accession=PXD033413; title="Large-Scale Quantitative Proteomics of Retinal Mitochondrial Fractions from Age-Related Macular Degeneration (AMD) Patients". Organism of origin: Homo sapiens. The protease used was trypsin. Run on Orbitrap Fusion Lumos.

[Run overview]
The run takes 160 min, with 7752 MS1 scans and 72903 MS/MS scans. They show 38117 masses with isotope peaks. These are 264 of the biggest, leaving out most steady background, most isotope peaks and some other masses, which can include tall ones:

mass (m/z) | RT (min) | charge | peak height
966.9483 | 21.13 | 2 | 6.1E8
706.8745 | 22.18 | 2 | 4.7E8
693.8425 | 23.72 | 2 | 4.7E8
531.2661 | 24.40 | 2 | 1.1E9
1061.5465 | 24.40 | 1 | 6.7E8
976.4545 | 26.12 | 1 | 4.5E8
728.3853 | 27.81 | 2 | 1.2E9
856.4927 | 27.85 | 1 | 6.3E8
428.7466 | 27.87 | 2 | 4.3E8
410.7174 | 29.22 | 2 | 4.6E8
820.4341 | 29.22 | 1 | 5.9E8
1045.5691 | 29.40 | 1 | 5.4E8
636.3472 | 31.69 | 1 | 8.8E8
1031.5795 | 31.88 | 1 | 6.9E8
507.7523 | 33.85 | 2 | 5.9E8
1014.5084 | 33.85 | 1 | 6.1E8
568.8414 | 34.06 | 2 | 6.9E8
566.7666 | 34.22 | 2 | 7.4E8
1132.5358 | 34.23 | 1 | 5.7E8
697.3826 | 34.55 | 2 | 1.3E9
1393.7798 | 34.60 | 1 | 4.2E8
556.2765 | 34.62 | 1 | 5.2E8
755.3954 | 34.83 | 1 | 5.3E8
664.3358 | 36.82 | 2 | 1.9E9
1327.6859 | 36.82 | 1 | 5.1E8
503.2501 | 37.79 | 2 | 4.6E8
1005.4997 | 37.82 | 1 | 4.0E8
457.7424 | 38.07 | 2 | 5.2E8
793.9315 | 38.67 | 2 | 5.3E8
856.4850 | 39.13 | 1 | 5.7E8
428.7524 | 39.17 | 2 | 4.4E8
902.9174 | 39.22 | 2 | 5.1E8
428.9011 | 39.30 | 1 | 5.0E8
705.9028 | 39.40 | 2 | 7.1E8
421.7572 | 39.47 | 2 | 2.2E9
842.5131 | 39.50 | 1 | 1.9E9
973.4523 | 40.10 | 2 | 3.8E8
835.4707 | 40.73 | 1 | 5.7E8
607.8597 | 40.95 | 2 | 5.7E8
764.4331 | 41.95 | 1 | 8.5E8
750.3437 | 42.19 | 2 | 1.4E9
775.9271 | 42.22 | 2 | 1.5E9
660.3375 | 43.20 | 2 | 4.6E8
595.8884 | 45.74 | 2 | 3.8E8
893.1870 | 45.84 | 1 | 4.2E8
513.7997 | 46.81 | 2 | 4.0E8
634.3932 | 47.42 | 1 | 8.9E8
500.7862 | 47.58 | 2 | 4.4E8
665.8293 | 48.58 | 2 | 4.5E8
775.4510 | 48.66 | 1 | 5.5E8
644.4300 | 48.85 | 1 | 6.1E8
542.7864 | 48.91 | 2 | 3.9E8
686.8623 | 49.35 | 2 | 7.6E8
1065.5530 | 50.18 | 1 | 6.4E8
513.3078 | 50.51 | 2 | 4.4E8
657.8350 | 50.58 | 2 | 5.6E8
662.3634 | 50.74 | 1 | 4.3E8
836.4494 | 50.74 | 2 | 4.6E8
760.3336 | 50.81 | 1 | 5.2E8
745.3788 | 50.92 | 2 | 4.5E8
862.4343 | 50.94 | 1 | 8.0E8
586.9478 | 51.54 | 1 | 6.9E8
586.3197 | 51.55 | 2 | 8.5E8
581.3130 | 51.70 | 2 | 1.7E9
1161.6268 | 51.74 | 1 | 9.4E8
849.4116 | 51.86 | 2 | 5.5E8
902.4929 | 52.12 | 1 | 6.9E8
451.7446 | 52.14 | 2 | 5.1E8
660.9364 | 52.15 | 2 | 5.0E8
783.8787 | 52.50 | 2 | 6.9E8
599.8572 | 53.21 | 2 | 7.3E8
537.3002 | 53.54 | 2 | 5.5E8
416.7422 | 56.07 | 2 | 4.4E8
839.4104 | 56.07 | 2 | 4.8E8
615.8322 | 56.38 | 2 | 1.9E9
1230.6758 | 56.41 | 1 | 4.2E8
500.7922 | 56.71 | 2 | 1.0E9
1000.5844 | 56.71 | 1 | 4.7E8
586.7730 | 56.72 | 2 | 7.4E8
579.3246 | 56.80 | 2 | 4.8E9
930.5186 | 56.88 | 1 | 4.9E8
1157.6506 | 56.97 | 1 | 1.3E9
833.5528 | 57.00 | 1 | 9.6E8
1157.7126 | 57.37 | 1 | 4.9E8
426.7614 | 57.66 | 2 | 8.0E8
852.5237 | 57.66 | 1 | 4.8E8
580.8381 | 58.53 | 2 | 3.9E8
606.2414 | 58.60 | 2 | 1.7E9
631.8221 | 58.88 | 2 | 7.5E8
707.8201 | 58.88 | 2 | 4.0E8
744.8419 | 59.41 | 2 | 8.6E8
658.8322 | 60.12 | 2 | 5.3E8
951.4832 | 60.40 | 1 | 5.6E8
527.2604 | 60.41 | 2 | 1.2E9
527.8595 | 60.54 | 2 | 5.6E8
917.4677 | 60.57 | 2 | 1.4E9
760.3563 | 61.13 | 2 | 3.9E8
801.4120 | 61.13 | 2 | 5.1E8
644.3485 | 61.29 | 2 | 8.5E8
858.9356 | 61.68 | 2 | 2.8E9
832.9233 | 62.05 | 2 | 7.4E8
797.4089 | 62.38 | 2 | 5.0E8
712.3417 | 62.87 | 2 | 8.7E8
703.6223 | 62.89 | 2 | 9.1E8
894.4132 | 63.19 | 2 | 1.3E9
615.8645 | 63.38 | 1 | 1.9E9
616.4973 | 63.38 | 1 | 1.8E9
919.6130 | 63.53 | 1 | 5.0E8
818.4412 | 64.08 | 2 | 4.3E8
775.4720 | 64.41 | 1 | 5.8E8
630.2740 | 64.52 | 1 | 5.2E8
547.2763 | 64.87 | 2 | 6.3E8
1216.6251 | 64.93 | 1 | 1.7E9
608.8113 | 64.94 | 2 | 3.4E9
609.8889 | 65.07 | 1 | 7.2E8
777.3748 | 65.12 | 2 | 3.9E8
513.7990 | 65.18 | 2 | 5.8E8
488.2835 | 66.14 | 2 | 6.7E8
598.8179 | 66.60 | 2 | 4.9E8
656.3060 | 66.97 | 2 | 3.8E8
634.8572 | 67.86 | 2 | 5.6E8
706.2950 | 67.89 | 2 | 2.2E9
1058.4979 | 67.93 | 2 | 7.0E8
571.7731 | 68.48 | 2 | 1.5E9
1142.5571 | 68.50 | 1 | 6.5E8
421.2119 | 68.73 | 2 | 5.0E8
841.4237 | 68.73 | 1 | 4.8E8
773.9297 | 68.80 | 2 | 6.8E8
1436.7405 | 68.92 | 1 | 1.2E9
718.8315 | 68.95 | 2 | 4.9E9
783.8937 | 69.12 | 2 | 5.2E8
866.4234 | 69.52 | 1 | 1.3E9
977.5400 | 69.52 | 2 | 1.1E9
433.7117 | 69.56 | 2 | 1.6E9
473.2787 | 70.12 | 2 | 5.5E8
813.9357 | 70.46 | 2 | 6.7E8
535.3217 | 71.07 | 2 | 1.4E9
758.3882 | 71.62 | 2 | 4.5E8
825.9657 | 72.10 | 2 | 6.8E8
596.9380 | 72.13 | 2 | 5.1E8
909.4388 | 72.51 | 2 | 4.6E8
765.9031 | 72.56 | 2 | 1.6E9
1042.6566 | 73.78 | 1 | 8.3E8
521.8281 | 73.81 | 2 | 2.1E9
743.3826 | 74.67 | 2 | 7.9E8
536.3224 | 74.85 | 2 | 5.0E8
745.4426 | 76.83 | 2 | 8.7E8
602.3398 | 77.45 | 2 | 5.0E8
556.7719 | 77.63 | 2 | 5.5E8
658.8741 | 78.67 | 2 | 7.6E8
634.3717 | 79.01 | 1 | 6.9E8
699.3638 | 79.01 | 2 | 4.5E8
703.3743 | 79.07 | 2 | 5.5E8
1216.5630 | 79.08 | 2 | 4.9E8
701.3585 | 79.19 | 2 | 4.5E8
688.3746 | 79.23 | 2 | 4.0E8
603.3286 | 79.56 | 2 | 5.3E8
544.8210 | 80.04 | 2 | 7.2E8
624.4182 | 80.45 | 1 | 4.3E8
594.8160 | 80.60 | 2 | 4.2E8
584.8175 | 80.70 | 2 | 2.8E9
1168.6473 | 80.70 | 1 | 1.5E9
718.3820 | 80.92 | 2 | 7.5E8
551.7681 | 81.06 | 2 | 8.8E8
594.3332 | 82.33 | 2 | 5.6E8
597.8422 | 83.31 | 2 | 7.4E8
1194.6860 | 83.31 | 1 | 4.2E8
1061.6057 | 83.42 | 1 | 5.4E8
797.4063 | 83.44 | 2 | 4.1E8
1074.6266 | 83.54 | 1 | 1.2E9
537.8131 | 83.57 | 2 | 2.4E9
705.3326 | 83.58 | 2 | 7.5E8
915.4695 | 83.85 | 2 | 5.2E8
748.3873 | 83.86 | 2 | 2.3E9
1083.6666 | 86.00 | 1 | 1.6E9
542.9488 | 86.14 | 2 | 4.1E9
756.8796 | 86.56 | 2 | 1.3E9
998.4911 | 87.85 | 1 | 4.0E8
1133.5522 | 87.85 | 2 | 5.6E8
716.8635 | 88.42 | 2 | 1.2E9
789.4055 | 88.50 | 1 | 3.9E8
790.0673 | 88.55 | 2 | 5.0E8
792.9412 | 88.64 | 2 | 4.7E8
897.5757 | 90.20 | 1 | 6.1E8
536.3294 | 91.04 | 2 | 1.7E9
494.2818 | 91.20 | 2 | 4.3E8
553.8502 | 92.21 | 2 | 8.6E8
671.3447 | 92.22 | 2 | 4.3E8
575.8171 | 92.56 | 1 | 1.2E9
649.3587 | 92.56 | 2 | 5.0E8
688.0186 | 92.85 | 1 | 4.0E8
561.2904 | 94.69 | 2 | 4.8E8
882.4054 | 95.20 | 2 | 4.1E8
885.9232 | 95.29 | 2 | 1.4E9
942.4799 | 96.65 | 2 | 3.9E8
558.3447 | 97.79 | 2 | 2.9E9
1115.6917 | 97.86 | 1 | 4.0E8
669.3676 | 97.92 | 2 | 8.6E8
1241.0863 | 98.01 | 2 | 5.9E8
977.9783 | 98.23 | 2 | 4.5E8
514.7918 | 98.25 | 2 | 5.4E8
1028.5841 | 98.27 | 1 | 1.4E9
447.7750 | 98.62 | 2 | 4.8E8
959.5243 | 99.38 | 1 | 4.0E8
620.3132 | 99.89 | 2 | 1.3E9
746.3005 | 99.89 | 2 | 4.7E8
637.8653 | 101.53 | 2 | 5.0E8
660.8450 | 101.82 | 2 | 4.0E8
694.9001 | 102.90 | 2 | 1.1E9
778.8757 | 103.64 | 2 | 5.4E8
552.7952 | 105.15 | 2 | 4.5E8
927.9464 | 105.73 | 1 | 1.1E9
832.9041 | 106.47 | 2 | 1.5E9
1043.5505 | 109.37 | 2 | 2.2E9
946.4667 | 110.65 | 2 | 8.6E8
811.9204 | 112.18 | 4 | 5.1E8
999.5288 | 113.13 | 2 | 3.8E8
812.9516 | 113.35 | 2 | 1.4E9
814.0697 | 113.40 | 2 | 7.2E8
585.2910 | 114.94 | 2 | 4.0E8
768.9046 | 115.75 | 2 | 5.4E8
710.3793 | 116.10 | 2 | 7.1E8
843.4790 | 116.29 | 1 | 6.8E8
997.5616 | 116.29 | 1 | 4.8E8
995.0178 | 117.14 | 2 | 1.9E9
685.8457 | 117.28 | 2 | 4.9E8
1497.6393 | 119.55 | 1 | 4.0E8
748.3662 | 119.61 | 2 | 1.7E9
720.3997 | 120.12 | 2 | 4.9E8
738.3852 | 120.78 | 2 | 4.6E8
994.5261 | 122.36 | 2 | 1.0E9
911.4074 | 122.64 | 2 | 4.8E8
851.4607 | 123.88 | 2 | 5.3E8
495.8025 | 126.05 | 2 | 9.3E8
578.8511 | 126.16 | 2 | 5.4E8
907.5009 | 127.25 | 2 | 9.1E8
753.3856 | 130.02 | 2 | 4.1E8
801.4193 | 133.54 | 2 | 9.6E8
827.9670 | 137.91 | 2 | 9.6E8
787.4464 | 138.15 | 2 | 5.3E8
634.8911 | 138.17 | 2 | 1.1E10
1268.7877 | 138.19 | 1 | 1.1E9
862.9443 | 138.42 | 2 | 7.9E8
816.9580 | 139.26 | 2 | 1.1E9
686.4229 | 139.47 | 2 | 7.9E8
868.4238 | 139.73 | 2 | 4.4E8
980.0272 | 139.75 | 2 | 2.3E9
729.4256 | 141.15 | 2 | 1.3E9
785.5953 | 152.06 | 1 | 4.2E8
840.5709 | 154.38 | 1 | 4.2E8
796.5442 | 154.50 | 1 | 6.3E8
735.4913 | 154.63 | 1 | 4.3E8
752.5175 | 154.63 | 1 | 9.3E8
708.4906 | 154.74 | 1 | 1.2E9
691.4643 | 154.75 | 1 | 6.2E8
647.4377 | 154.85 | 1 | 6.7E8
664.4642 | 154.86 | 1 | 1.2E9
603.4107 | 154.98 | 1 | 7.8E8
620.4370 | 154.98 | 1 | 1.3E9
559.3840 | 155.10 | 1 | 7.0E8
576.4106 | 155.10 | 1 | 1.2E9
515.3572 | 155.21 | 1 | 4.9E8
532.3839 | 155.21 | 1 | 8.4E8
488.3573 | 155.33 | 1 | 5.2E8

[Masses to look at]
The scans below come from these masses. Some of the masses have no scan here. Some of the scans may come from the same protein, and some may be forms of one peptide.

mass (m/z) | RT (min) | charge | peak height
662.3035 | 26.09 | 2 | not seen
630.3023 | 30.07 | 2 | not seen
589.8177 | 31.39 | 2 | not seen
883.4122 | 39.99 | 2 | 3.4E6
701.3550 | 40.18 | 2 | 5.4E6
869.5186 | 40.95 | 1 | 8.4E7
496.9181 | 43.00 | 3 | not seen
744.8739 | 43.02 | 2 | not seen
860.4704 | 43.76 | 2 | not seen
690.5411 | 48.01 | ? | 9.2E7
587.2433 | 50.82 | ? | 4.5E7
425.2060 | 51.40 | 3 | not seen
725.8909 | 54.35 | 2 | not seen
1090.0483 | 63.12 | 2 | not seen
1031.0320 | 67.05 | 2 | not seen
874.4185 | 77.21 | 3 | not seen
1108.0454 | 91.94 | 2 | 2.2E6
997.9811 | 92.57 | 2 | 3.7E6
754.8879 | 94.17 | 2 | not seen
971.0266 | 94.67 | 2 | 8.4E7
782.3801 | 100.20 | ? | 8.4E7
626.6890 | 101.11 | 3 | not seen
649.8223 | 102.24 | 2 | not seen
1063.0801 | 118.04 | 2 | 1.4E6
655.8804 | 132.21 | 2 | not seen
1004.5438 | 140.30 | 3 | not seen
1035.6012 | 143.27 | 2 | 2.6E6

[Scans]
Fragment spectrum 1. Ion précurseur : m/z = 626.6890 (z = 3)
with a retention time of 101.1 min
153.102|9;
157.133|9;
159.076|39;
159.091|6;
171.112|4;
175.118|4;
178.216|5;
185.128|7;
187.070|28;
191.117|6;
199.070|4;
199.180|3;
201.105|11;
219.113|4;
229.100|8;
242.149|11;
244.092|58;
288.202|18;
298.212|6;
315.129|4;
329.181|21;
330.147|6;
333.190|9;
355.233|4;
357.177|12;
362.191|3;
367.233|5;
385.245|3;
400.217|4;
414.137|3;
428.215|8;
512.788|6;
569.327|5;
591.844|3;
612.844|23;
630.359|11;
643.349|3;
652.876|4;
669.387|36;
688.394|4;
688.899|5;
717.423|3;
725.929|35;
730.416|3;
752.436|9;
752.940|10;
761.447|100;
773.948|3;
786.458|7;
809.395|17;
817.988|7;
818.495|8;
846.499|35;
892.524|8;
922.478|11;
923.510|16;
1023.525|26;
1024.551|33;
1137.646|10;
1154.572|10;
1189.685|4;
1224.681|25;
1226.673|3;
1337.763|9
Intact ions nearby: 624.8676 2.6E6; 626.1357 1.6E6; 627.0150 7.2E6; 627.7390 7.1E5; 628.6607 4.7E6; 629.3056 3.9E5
Proposed peptide: DAGIALLSITHRPSLWK
Confidence in the match: firm
Ion assignments:
int IA-CO	157.133
a2	159.076
imm W	159.091
int GI	171.112
int IA	185.128
b2	187.070
int AGI	242.149
b3	244.092
int IAL	298.212
a4	329.181
y2	333.190
int GIAL	355.233
b4	357.177
int ALLS	385.245
a5	400.217
b5	428.215
y8++	512.788
y9++	569.327
y10++	612.844
y5	630.359
y11++	669.387
y12++	725.929
y13-H2O++	752.436
y13-NH3++	752.940
y13++	761.447
y6	786.458
y14++	817.988
y14++ isotope	818.495
y15++	846.499
y7	923.510
y9	1137.646
y10	1224.681
y11	1337.763
Further peaks fit a co-eluting peptide: PMTLGYWDIR (2+), giving y1 175.118, b2 229.100, y2 288.202, b3 330.147, y6 809.395, y7 922.478, y8 1023.525

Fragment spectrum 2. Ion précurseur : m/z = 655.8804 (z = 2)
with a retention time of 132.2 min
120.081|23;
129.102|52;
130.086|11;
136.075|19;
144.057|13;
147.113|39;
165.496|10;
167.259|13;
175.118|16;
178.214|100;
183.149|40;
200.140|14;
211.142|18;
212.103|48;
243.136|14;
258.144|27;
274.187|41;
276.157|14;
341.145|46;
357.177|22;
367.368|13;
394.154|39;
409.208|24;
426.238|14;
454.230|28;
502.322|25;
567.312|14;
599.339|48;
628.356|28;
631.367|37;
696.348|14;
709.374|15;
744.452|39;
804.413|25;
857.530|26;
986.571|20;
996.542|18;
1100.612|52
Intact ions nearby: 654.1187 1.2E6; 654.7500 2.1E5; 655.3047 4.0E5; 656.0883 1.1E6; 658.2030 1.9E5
Proposed peptide: LPNELIELLEK
Confidence in the match: firm
Ion assignments:
y1-H2O	129.102
y1-NH3	130.086
y1	147.113
a2	183.149
b2	211.142
int PN	212.103
int EL	243.136
y2-H2O	258.144
y2	276.157
int PNE	341.145
int NEL	357.177
b4	454.230
y4	502.322
b5	567.312
y10++	599.339
y5	631.367
y6	744.452
y7	857.530
y8	986.571
y9	1100.612

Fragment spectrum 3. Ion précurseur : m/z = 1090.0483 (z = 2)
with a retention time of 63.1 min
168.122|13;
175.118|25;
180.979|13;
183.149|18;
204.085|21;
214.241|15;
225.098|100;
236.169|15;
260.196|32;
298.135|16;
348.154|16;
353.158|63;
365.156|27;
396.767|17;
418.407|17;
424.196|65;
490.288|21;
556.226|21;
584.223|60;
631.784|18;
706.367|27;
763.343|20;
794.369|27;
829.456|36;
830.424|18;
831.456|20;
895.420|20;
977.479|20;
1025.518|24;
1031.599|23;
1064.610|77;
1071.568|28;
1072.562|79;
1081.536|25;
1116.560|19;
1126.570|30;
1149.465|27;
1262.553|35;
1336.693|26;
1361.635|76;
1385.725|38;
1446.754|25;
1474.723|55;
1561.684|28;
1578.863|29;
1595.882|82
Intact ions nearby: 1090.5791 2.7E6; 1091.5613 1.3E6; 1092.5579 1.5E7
Proposed peptide: SHQAC[Carbamidomethyl]PITGYPTEVQHLIK
Confidence in the match: good
Ion assignments:
b2	225.098
y2	260.196
b3	353.158
b4	424.196
b5	584.223
b7	794.369
b8	895.420
y9	1064.610
precursor-NH3++	1081.536
y12	1385.725
y14-NH3	1578.863
y14	1595.882

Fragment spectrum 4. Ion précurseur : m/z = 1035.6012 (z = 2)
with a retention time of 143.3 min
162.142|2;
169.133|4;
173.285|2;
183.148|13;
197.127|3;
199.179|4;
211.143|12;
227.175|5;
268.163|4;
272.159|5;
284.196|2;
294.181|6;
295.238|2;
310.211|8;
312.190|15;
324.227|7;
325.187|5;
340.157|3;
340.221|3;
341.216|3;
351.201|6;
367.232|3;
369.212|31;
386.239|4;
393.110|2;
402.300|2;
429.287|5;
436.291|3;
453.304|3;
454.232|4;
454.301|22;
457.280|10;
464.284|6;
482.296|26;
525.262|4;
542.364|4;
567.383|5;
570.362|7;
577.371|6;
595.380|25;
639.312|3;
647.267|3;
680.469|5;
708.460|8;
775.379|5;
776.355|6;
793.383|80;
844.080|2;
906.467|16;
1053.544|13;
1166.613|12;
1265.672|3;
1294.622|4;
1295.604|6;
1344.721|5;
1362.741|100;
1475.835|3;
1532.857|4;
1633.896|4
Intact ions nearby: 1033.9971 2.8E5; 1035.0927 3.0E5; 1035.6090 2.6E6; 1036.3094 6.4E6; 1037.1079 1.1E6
Proposed peptide: ILPLTGIPVLFLPGNAGSYK
Confidence in the match: firm
Ion assignments:
int PV-CO	169.133
int LP-CO	183.148
int PV	197.127
a2	199.179
int LP	211.143
b2	227.175
int GIP	268.163
int LTG	272.159
int PLT-H2O	294.181
int IPV	310.211
int PLT	312.190
b3	324.227
int GIPV	367.232
int PLTG	369.212
y4	454.232
int PVLF	457.280
int PLTGI	482.296
y5	525.262
a6	567.383
int PVLFL	570.362
b6-H2O	577.371
b6	595.380
y6	639.312
a7	680.469
b7	708.460
y8-H2O	775.379
y8-NH3	776.355
y8	793.383
y9	906.467
y10	1053.544
y11	1166.613
y12	1265.672
y13-H2O	1344.721
y13	1362.741
y14	1475.835
y15	1532.857
y16	1633.896

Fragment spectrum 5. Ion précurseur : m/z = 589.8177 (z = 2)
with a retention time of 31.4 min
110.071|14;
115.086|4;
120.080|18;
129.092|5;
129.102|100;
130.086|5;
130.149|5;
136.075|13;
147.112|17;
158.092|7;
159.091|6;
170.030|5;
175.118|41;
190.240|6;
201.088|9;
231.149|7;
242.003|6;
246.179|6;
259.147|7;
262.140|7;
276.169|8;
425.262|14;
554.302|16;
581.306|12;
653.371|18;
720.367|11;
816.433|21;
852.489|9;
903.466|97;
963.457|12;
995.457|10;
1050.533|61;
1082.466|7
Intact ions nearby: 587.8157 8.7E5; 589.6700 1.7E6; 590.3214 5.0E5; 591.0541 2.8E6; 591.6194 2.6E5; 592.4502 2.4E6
Proposed peptide: KFSYVELHR
Confidence in the match: firm
Ion assignments:
imm H	110.071
imm F	120.080
imm Y	136.075
y1-NH3	158.092
y1	175.118
b2	276.169
y3	425.262
y4	554.302
precursor-NH3++	581.306
y5	653.371
y6	816.433
y7	903.466
y8	1050.533

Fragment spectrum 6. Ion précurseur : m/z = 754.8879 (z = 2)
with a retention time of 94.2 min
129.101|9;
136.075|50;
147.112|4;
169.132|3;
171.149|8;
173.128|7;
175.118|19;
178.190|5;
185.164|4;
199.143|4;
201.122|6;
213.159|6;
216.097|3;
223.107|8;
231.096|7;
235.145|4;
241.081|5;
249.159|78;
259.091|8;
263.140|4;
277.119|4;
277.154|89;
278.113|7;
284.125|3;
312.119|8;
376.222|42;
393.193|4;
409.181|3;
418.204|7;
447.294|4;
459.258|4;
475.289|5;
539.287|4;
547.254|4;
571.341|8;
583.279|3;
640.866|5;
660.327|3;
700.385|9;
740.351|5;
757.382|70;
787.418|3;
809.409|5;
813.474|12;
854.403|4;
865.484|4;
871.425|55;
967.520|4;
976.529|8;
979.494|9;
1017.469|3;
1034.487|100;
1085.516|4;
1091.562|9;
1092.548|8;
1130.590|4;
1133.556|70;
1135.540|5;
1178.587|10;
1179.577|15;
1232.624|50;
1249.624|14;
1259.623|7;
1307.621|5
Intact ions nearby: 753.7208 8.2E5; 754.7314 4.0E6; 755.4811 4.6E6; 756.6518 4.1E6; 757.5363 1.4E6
Proposed peptide: YLVVYNPLEQDR
Confidence in the match: firm
Ion assignments:
imm Y	136.075
int VV-CO	171.149
y1	175.118
int LV-CO	185.164
int VV	199.143
int LV	213.159
int VY-CO	235.145
a2	249.159
int VY	263.140
b2	277.154
int YN	278.113
b3	376.222
y3	418.204
a4	447.294
b4	475.289
y5	660.327
y6-NH3	740.351
y6	757.382
y7-NH3	854.403
y7	871.425
y8-NH3	1017.469
y8	1034.487
y9	1133.556
y10	1232.624

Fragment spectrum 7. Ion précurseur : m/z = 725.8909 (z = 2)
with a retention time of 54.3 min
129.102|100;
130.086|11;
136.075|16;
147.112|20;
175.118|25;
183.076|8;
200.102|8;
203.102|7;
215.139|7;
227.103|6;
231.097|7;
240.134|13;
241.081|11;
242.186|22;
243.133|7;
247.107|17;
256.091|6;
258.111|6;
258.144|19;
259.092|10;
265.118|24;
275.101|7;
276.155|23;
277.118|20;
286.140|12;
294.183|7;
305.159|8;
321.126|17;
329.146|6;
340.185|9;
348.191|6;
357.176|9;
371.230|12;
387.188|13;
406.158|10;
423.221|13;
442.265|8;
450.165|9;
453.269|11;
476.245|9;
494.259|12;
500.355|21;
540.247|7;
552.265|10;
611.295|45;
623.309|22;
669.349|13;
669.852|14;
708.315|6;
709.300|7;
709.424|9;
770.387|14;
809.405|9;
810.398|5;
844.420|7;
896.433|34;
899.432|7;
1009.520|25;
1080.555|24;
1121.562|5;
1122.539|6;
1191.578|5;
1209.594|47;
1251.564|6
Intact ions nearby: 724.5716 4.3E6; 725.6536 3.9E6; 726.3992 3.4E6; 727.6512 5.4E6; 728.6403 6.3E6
Proposed peptide: LKEALSSVEAFEK
Confidence in the match: firm
Ion assignments:
y1-H2O	129.102
y1-NH3	130.086
y1	147.112
b2	242.186
y2-H2O	258.144
y2	276.155
b3	371.230
int SVEA	387.188
y3	423.221
b4	442.265
y4-H2O	476.245
y4	494.259
y5	623.309
y12++	669.349
y12++ isotope	669.852
y7	809.405
y8	896.433
y9	1009.520
y10	1080.555
y11-H2O	1191.578
y11	1209.594

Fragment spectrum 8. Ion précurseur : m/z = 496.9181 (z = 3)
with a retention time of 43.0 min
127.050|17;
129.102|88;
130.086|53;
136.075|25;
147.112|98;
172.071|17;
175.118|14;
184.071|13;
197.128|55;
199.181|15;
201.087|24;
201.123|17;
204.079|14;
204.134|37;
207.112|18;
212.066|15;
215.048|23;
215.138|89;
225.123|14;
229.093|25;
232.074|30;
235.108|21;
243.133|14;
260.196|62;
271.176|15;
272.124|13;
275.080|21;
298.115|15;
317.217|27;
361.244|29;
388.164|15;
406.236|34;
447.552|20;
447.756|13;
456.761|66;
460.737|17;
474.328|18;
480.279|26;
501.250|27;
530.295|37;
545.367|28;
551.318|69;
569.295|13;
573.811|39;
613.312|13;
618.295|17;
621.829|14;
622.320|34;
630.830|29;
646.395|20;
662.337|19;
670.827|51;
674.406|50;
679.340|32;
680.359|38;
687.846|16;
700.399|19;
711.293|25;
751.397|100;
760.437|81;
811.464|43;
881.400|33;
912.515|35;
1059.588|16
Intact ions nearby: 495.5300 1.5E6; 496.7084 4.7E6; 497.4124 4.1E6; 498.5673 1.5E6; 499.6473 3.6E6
Proposed peptide: GGNNSFTHEALTLK
Confidence in the match: firm
Ion assignments:
y1-H2O	129.102
y1-NH3	130.086
y1	147.112
b3-NH3	212.066
b3	229.093
y2	260.196
y3	361.244
y7++	406.236
y8-H2O++	447.756
y8++	456.761
y4	474.328
y9++	530.295
y5	545.367
y10++	573.811
y11-H2O++	621.829
y11-NH3++	622.320
y11++	630.830
y6	674.406
y12-NH3++	679.340
y12++	687.846
y7	811.464
y8	912.515
y9	1059.588
Further peaks fit a co-eluting peptide: EIAEAYLGK (2+), giving y2 204.134, b2 243.133, y3 317.217, y4 480.279, y5 551.318, y6 680.359, y7 751.397

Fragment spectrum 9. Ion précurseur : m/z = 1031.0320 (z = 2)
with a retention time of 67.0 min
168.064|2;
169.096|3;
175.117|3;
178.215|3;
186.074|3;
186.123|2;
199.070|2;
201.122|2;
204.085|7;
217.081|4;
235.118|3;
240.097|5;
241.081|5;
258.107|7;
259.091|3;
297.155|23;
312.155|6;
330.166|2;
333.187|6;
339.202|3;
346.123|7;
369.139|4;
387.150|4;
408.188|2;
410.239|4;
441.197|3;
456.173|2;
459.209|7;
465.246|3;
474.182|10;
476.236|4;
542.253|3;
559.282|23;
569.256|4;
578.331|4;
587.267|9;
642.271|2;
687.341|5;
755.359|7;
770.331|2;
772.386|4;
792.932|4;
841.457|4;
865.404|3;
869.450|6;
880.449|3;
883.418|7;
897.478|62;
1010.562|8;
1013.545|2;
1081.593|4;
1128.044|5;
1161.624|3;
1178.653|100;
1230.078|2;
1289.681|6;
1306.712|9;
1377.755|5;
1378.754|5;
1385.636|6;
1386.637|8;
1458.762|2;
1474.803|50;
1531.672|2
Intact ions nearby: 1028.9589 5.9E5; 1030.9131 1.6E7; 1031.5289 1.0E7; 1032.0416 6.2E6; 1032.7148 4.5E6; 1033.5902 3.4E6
Proposed peptide: ISEEQPAQPALPIQPEGTR
Confidence in the match: firm
Ion assignments:
int PA	169.096
y1	175.117
int SE-H2O	199.070
b2	201.122
int SE	217.081
int EQ-H2O	240.097
int EE-H2O	241.081
int EQ	258.107
int EE	259.091
int QPA	297.155
b3-H2O	312.155
b3	330.166
y3	333.187
int PIQ	339.202
int SEE	346.123
int EEQ-H2O	369.139
int EEQ	387.150
int QPAL	410.239
b4-H2O	441.197
b4	459.209
int PAQPA	465.246
int SEEQ	474.182
y5-NH3	542.253
y5	559.282
b5-H2O	569.256
int PAQPAL	578.331
b5	587.267
y6	687.341
b7	755.359
y15-H2O++	792.932
b8-H2O	865.404
y8-NH3	880.449
b8	883.418
y8	897.478
y9	1010.562
y10	1081.593
y11-NH3	1161.624
y11	1178.653
y12-NH3	1289.681
y12	1306.712
y13	1377.755
y13 isotope	1378.754
y14	1474.803

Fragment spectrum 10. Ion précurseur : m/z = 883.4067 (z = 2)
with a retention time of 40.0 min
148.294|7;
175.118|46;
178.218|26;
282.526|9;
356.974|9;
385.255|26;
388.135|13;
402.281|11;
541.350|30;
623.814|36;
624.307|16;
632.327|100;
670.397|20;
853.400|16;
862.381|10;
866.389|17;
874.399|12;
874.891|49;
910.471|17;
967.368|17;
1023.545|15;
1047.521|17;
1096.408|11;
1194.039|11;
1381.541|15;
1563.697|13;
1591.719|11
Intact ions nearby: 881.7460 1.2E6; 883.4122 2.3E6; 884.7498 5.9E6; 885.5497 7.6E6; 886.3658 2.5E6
Proposed peptide: unknown

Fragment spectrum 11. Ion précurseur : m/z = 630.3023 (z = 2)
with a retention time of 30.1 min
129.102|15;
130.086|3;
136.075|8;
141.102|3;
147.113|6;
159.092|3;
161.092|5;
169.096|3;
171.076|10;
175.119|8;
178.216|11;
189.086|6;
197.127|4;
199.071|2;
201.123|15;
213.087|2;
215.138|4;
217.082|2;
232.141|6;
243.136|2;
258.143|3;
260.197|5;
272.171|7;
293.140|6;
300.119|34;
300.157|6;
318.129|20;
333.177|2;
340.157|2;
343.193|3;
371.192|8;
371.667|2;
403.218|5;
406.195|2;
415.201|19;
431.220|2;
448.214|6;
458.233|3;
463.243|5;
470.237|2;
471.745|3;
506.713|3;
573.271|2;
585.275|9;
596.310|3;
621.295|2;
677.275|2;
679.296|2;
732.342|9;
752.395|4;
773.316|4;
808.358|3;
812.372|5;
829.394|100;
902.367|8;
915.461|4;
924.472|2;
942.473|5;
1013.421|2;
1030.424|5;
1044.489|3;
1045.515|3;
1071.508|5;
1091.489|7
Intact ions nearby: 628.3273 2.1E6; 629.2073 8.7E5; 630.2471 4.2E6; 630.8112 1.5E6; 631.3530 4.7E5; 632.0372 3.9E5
Proposed peptide: TSEIPFHSEGR
Confidence in the match: firm
Ion assignments:
a2	161.092
b2-H2O	171.076
y1	175.119
b2	189.086
int SE-H2O	199.071
int SE	217.082
y2	232.141
y5++	293.140
b3-H2O	300.119
b3	318.129
y7-H2O++	406.195
y7++	415.201
y4	448.214
y8++	471.745
y5	585.275
precursor-H2O++	621.295
y6	732.342
y7-NH3	812.372
y7	829.394
y8-H2O	924.472
y8	942.473

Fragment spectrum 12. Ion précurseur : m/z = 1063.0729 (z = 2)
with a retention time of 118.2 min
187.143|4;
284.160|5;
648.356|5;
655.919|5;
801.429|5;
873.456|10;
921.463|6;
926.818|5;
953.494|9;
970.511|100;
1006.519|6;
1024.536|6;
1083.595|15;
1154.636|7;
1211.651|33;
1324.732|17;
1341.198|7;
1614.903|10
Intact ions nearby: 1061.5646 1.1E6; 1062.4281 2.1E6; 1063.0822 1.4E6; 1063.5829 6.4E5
Proposed peptide: TLSLSGNQLGALPPQLC[Carbamidomethyl]SLR
Confidence in the match: good
Ion assignments:
a2	187.143
b3-H2O	284.160
y5	648.356
y7	873.456
b10-H2O	953.494
y8	970.511
b11-H2O	1024.536
y9	1083.595
y10	1154.636
y11	1211.651
y12	1324.732

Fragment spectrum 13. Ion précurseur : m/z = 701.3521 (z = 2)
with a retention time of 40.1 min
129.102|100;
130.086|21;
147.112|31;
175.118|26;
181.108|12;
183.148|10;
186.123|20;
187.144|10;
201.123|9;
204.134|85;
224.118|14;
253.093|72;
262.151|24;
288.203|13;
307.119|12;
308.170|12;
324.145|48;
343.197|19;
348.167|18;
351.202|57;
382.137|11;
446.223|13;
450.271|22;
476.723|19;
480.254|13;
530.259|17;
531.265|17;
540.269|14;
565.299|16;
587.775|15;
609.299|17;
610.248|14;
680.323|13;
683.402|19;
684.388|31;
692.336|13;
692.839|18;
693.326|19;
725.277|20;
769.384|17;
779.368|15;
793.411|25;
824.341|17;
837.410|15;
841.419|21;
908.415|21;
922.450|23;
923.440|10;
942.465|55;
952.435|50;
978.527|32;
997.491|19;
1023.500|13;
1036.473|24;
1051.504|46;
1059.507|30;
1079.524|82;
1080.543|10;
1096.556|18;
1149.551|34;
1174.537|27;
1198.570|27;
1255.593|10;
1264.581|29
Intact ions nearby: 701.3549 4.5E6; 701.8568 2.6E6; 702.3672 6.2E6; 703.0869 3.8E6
Proposed peptide: KVDHELDDVFGK
Confidence in the match: firm
Ion assignments:
y1-H2O	129.102
y1-NH3	130.086
y1	147.112
y2-H2O	186.123
y2	204.134
b3	343.197
y3	351.202
int DHE	382.137
y4	450.271
b8++	476.723
b4	480.254
y9++	530.259
y5	565.299
y10++	587.775
b5	609.299
y6	680.323
precursor-NH3++	692.839
y7	793.411
b7	837.410
y8	922.450
b8	952.435
b9	1051.504
y9	1059.507
y10	1174.537
b10	1198.570
b11	1255.593

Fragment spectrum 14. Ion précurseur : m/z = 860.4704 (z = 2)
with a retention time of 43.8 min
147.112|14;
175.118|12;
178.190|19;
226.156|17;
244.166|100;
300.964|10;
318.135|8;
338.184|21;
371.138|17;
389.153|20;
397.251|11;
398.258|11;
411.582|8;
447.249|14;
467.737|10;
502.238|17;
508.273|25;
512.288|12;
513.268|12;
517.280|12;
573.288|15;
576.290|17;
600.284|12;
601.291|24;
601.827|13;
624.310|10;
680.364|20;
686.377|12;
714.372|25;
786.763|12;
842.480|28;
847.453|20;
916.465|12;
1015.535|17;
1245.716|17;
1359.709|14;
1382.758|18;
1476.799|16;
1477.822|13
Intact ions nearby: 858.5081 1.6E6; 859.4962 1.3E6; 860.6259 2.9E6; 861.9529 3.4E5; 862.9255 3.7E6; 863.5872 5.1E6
Proposed peptide: LSHHTSALSVVSSAVPK
Confidence in the match: firm
Ion assignments:
y1	147.112
y2-H2O	226.156
y2	244.166
b3	338.184
y4-NH3	397.251
b9++	467.737
b10-H2O++	508.273
b10++	517.280
b5	576.290
b14-H2O++	680.364
b8	847.453
b9-H2O	916.465
b10-H2O	1015.535
y13	1245.716
b14-H2O	1359.709
y14	1382.758
b15	1476.799

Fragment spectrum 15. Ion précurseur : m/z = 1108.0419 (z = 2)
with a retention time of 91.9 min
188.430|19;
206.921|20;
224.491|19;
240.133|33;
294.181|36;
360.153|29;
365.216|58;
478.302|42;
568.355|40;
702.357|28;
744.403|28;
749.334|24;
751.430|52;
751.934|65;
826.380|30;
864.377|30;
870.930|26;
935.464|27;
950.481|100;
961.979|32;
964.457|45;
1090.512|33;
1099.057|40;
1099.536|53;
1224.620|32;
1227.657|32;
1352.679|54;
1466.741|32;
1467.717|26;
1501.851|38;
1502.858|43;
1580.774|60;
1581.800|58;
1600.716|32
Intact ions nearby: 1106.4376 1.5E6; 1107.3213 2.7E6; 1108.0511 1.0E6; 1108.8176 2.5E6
Proposed peptide: FETEKNNGAGYFLEHLAFK
Confidence in the match: firm
Ion assignments:
y2	294.181
b3-H2O	360.153
y3	365.216
y4	478.302
y6	744.403
b6	749.334
precursor-H2O++	1099.057
precursor-NH3++	1099.536
y10	1224.620
y12	1352.679
y13	1466.741
y14	1580.774
b14	1600.716

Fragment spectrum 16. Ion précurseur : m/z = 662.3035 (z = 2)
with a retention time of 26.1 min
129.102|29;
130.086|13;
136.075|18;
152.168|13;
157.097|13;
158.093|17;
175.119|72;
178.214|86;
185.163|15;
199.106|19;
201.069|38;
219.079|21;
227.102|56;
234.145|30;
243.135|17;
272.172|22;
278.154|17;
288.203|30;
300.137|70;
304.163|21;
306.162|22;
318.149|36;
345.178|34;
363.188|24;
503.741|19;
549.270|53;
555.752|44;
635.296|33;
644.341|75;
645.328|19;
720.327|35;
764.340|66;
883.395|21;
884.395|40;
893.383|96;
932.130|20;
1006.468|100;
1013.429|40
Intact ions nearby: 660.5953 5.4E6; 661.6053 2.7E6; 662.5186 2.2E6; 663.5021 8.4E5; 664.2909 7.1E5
Proposed peptide: MSVIEEGDC[Carbamidomethyl]KR
Confidence in the match: firm
Ion assignments:
y1-NH3	158.093
y1	175.119
b2-H2O	201.069
b2	219.079
int IE	243.135
b3-H2O	300.137
b3	318.149
y8++	503.741
y5	635.296
y6	764.340
y7	893.383
y8	1006.468

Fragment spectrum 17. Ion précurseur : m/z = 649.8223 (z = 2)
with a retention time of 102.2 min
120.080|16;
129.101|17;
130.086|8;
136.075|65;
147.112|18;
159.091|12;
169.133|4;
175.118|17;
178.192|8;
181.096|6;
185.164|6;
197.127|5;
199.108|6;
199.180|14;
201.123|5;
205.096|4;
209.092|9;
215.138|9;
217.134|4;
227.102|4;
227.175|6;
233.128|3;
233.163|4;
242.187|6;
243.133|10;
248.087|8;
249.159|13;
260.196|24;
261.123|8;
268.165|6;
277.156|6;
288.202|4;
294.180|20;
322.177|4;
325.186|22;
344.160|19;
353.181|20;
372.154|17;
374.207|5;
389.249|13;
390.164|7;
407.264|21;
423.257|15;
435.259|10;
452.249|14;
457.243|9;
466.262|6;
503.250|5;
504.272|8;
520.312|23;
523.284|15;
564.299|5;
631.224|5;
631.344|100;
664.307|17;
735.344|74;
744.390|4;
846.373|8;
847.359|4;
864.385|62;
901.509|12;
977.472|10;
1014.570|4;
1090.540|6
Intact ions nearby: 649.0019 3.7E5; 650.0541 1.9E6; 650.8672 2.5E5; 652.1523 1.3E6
Proposed peptide: [Gln->pyro-Glu]-QPLLEAC[Carbamidomethyl]DTLR
Confidence in the match: firm
Ion assignments:
y1	175.118
a2	181.096
b2	209.092
y2	288.202
a3	294.180
b3	322.177
y3	389.249
a4	407.264
b4	435.259
y4	504.272
b5	564.299
y5	664.307
y6	735.344
y7-H2O	846.373
y7-NH3	847.359
y7	864.385
y8	977.472
y9	1090.540

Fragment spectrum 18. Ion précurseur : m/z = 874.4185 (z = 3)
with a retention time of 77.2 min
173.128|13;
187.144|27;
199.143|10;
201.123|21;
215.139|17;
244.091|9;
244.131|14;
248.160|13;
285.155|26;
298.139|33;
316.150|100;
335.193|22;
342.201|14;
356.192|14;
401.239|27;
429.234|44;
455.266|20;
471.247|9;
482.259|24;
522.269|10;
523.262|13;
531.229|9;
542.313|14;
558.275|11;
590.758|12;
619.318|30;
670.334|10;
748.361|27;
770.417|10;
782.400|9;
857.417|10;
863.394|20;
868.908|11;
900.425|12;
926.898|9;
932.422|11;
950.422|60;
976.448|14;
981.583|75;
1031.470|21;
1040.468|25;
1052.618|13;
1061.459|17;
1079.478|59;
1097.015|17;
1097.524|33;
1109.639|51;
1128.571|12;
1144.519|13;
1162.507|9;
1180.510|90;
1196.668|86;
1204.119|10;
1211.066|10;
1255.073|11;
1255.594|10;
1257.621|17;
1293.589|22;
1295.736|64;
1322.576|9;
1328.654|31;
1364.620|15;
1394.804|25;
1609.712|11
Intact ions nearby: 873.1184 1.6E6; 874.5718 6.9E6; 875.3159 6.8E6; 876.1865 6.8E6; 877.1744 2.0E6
Proposed peptide: LSDLLEVDKDEALTESDEHFSTK
Confidence in the match: firm
Ion assignments:
a2	173.128
int LT-CO	187.144
b2	201.123
int LT	215.139
int DK	244.131
y2	248.160
b3-H2O	298.139
b3	316.150
y3	335.193
int DLL	342.201
a4	401.239
b4	429.234
int DLLE	471.247
y4	482.259
y9-H2O++	531.229
b5	542.313
y10++	590.758
y5	619.318
y6	748.361
y7	863.394
y15++	868.908
y8-H2O	932.422
y8	950.422
y18-H2O++	1031.470
y18++	1040.468
y9-H2O	1061.459
y19++	1097.015
y19++ isotope	1097.524
b10	1128.571
y10-H2O	1162.507
y10	1180.510
y21++	1211.066
b11	1257.621
y11	1293.589
b12	1328.654
y12	1364.620

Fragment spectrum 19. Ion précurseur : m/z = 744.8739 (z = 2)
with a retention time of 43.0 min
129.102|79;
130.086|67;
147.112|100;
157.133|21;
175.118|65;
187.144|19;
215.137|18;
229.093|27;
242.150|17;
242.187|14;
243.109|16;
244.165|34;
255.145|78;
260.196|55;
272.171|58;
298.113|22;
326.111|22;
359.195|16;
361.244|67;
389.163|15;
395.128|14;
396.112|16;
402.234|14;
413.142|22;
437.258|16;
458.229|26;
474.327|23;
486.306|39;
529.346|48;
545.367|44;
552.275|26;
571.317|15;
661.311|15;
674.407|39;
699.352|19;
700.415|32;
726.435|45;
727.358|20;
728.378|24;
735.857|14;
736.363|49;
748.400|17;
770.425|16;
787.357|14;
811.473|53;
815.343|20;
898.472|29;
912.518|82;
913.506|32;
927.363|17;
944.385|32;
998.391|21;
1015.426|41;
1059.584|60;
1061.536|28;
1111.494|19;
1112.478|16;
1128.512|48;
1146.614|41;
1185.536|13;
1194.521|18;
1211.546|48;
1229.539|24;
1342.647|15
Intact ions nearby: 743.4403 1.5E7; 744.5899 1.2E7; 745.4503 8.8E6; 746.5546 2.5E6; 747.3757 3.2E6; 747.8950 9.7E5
The same neutral mass as scan 8, at another charge and at about the same time. Recurring here: that scan's y2, y3, y4, y5, y6, y7, y8 and y9.
Proposed peptide: GGNNSFTHEALTLK
Confidence in the match: firm
Ion assignments:
y1-H2O	129.102
y1-NH3	130.086
y1	147.112
int LT-CO	187.144
int LT	215.137
b3	229.093
y2-H2O	242.187
y2	260.196
b4-NH3	326.111
y3	361.244
b5-NH3	413.142
y4	474.327
y5	545.367
y6	674.407
precursor-NH3++	736.363
y7	811.473
b8	815.343
y8	912.518
b9-NH3	927.363
b9	944.385
b10-NH3	998.391
b10	1015.426
y9	1059.584
b11-NH3	1111.494
b11	1128.512
y10	1146.614
b12-H2O	1211.546
b12	1229.539
b13	1342.647

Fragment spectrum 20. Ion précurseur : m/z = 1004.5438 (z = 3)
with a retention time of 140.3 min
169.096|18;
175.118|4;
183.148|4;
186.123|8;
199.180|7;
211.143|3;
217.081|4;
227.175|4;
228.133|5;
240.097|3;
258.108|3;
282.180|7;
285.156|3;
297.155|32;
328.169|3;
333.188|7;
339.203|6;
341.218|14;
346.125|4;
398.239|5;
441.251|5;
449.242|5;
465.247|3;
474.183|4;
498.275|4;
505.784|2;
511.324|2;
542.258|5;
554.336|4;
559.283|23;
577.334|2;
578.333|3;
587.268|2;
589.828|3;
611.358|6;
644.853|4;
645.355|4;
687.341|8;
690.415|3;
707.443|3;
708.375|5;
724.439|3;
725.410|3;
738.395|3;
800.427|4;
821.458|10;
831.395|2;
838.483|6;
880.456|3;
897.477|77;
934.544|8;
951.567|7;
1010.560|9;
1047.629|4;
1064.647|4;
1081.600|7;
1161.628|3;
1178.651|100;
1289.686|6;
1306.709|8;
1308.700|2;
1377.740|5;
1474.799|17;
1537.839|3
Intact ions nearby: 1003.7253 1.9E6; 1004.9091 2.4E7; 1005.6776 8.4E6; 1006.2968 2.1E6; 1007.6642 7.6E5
Compared with scan 9, the neutral mass is about 950.56 Da heavier. The peaks in common include scan 9's y6, y8, y9, y10, y11, y12, y13 and y14. Moved by the same mass: scan 9's b5 to 1537.839 (b14 here).
Proposed peptide: IINLGPVMLISEEQPAQPALPIQPEGTR
Confidence in the match: firm
Ion assignments:
int PA	169.096
y1	175.118
int LP-CO	183.148
a2	199.180
int LP	211.143
int SE	217.081
b2	227.175
int IN	228.133
int EQ-H2O	240.097
int EQ	258.108
int PAL	282.180
int NLG	285.156
int QPA	297.155
int PVM	328.169
y3	333.188
int PIQ	339.203
b3	341.218
int SEE	346.125
int INLG	398.239
int PVML	441.251
y8++	449.242
int PAQPA	465.247
int SEEQ	474.183
y9++	505.784
b5	511.324
y5-NH3	542.258
int PVMLI	554.336
y5	559.283
int PAQPAL	578.333
y11++	589.828
y12-H2O++	644.853
y12-H2O++ isotope	645.355
y6	687.341
b7-NH3	690.415
b7	707.443
y7	800.427
b8-NH3	821.458
b8	838.483
y8-NH3	880.456
y8	897.477
b9-NH3	934.544
b9	951.567
y9	1010.560
b10-NH3	1047.629
b10	1064.647
y10	1081.600
y11-NH3	1161.628
y11	1178.651
y12-NH3	1289.686
y12	1306.709
y13	1377.740
y14	1474.799
b14	1537.839

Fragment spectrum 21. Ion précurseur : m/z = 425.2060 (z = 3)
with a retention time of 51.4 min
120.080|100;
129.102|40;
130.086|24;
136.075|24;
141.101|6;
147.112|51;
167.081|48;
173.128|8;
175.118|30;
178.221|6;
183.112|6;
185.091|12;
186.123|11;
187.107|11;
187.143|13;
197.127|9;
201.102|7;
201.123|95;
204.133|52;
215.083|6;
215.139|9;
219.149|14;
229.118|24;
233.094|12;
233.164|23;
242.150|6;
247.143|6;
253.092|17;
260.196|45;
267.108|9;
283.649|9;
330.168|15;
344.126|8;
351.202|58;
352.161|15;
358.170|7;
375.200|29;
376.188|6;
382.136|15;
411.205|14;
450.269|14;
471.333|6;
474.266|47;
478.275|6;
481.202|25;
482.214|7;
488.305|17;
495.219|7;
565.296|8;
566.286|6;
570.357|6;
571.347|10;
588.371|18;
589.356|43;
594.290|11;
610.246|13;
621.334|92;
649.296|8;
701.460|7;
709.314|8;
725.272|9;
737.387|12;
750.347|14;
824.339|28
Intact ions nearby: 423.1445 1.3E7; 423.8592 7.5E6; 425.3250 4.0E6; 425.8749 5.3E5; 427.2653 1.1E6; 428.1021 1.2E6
Against scan 13, the neutral mass is about 128.09 Da lighter. Recurring here: scan 13's y1, y2, y3, y4 and y5. Moved by the same mass: that scan's b4 to 352.161 (b3 here), b5 to 481.202 (b4 here), b7 to 709.314 (b6 here), b8 to 824.339 (b7 here).
Proposed peptide: VDHELDDVFGK
Confidence in the match: firm
Ion assignments:
imm F	120.080
y1-H2O	129.102
y1-NH3	130.086
y1	147.112
y2-H2O	186.123
a2	187.107
y2	204.133
y3	351.202
b3	352.161
int DHE	382.136
y4	450.269
b4	481.202
int DHEL	495.219
y5	565.296
b5	594.290
b6	709.314
b7	824.339

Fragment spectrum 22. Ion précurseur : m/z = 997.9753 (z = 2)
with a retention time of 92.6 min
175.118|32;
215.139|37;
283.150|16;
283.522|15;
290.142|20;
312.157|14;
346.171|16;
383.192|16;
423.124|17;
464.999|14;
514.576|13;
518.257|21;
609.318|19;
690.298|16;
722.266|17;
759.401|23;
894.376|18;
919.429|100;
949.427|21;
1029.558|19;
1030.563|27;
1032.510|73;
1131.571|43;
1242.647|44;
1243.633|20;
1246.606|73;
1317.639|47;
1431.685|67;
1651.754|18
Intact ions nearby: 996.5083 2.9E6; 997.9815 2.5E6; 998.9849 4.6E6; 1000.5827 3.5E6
Proposed peptide: ELTGYNADVIC[Carbamidomethyl]LQEVDR
Confidence in the match: firm
Ion assignments:
y1	175.118
a2	215.139
y2	290.142
b4-H2O	383.192
y4	518.257
y6	759.401
y7	919.429
y8	1032.510
y9	1131.571
y10	1246.606
y11	1317.639
y12	1431.685
y14	1651.754

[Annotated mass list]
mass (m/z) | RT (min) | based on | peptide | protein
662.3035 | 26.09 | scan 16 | MSVIEEGDC[Carbamidomethyl]KR | PYGB
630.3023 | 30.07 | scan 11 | TSEIPFHSEGR | C1orf43
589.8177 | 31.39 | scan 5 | KFSYVELHR | SLC25A40
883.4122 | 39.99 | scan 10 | not assigned | -
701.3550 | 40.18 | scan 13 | KVDHELDDVFGK | CYP4V2
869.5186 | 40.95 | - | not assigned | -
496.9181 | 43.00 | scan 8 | GGNNSFTHEALTLK | SRPRA
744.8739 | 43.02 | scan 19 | GGNNSFTHEALTLK | SRPRA
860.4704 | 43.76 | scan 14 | LSHHTSALSVVSSAVPK | PGAP1
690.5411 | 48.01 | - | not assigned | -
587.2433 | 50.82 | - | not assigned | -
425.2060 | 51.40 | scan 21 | VDHELDDVFGK | CYP4V2
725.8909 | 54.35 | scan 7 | LKEALSSVEAFEK | TRAPPC10
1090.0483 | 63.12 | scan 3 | SHQAC[Carbamidomethyl]PITGYPTEVQHLIK | PEX12
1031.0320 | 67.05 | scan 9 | ISEEQPAQPALPIQPEGTR | PIP4P2
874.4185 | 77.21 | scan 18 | LSDLLEVDKDEALTESDEHFSTK | TRAPPC10
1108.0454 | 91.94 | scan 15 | FETEKNNGAGYFLEHLAFK | UQCRC1
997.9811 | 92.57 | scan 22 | ELTGYNADVIC[Carbamidomethyl]LQEVDR | PDE12
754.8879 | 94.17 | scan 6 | YLVVYNPLEQDR | MAN2A1
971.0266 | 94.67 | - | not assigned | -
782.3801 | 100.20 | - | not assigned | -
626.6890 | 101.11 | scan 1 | DAGIALLSITHRPSLWK | ABCD1
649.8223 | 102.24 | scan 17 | [Gln->pyro-Glu]-QPLLEAC[Carbamidomethyl]DTLR | CARS2
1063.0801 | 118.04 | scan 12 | TLSLSGNQLGALPPQLC[Carbamidomethyl]SLR | LRRC57
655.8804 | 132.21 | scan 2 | LPNELIELLEK | CLTC (or a close relative)
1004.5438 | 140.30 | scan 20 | IINLGPVMLISEEQPAQPALPIQPEGTR | PIP4P2
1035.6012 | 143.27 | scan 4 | ILPLTGIPVLFLPGNAGSYK | PGAP1

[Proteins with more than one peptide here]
- Scans 4 and 14: 2 peptides of GPI inositol-deacylase (PGAP1, Q75T13). These scans cover residues 80-99 and 259-275 of its 922 residues.
- Scans 7 and 18: 2 peptides of Trafficking protein particle complex subunit 10 (TRAPPC10, P48553). These scans cover residues 444-456 and 1089-1111 of its 1259 residues.
- Scans 9 and 20: 2 peptides of Type 2 phosphatidylinositol 4,5-bisphosphate 4-phosphatase (PIP4P2, Q8N4L2). These scans cover residues 124-151 of its 257 residues.
- Scans 13 and 21: 2 peptides of Cytochrome P450 4V2 (CYP4V2, Q6ZWL3). These scans cover residues 354-365 of its 525 residues.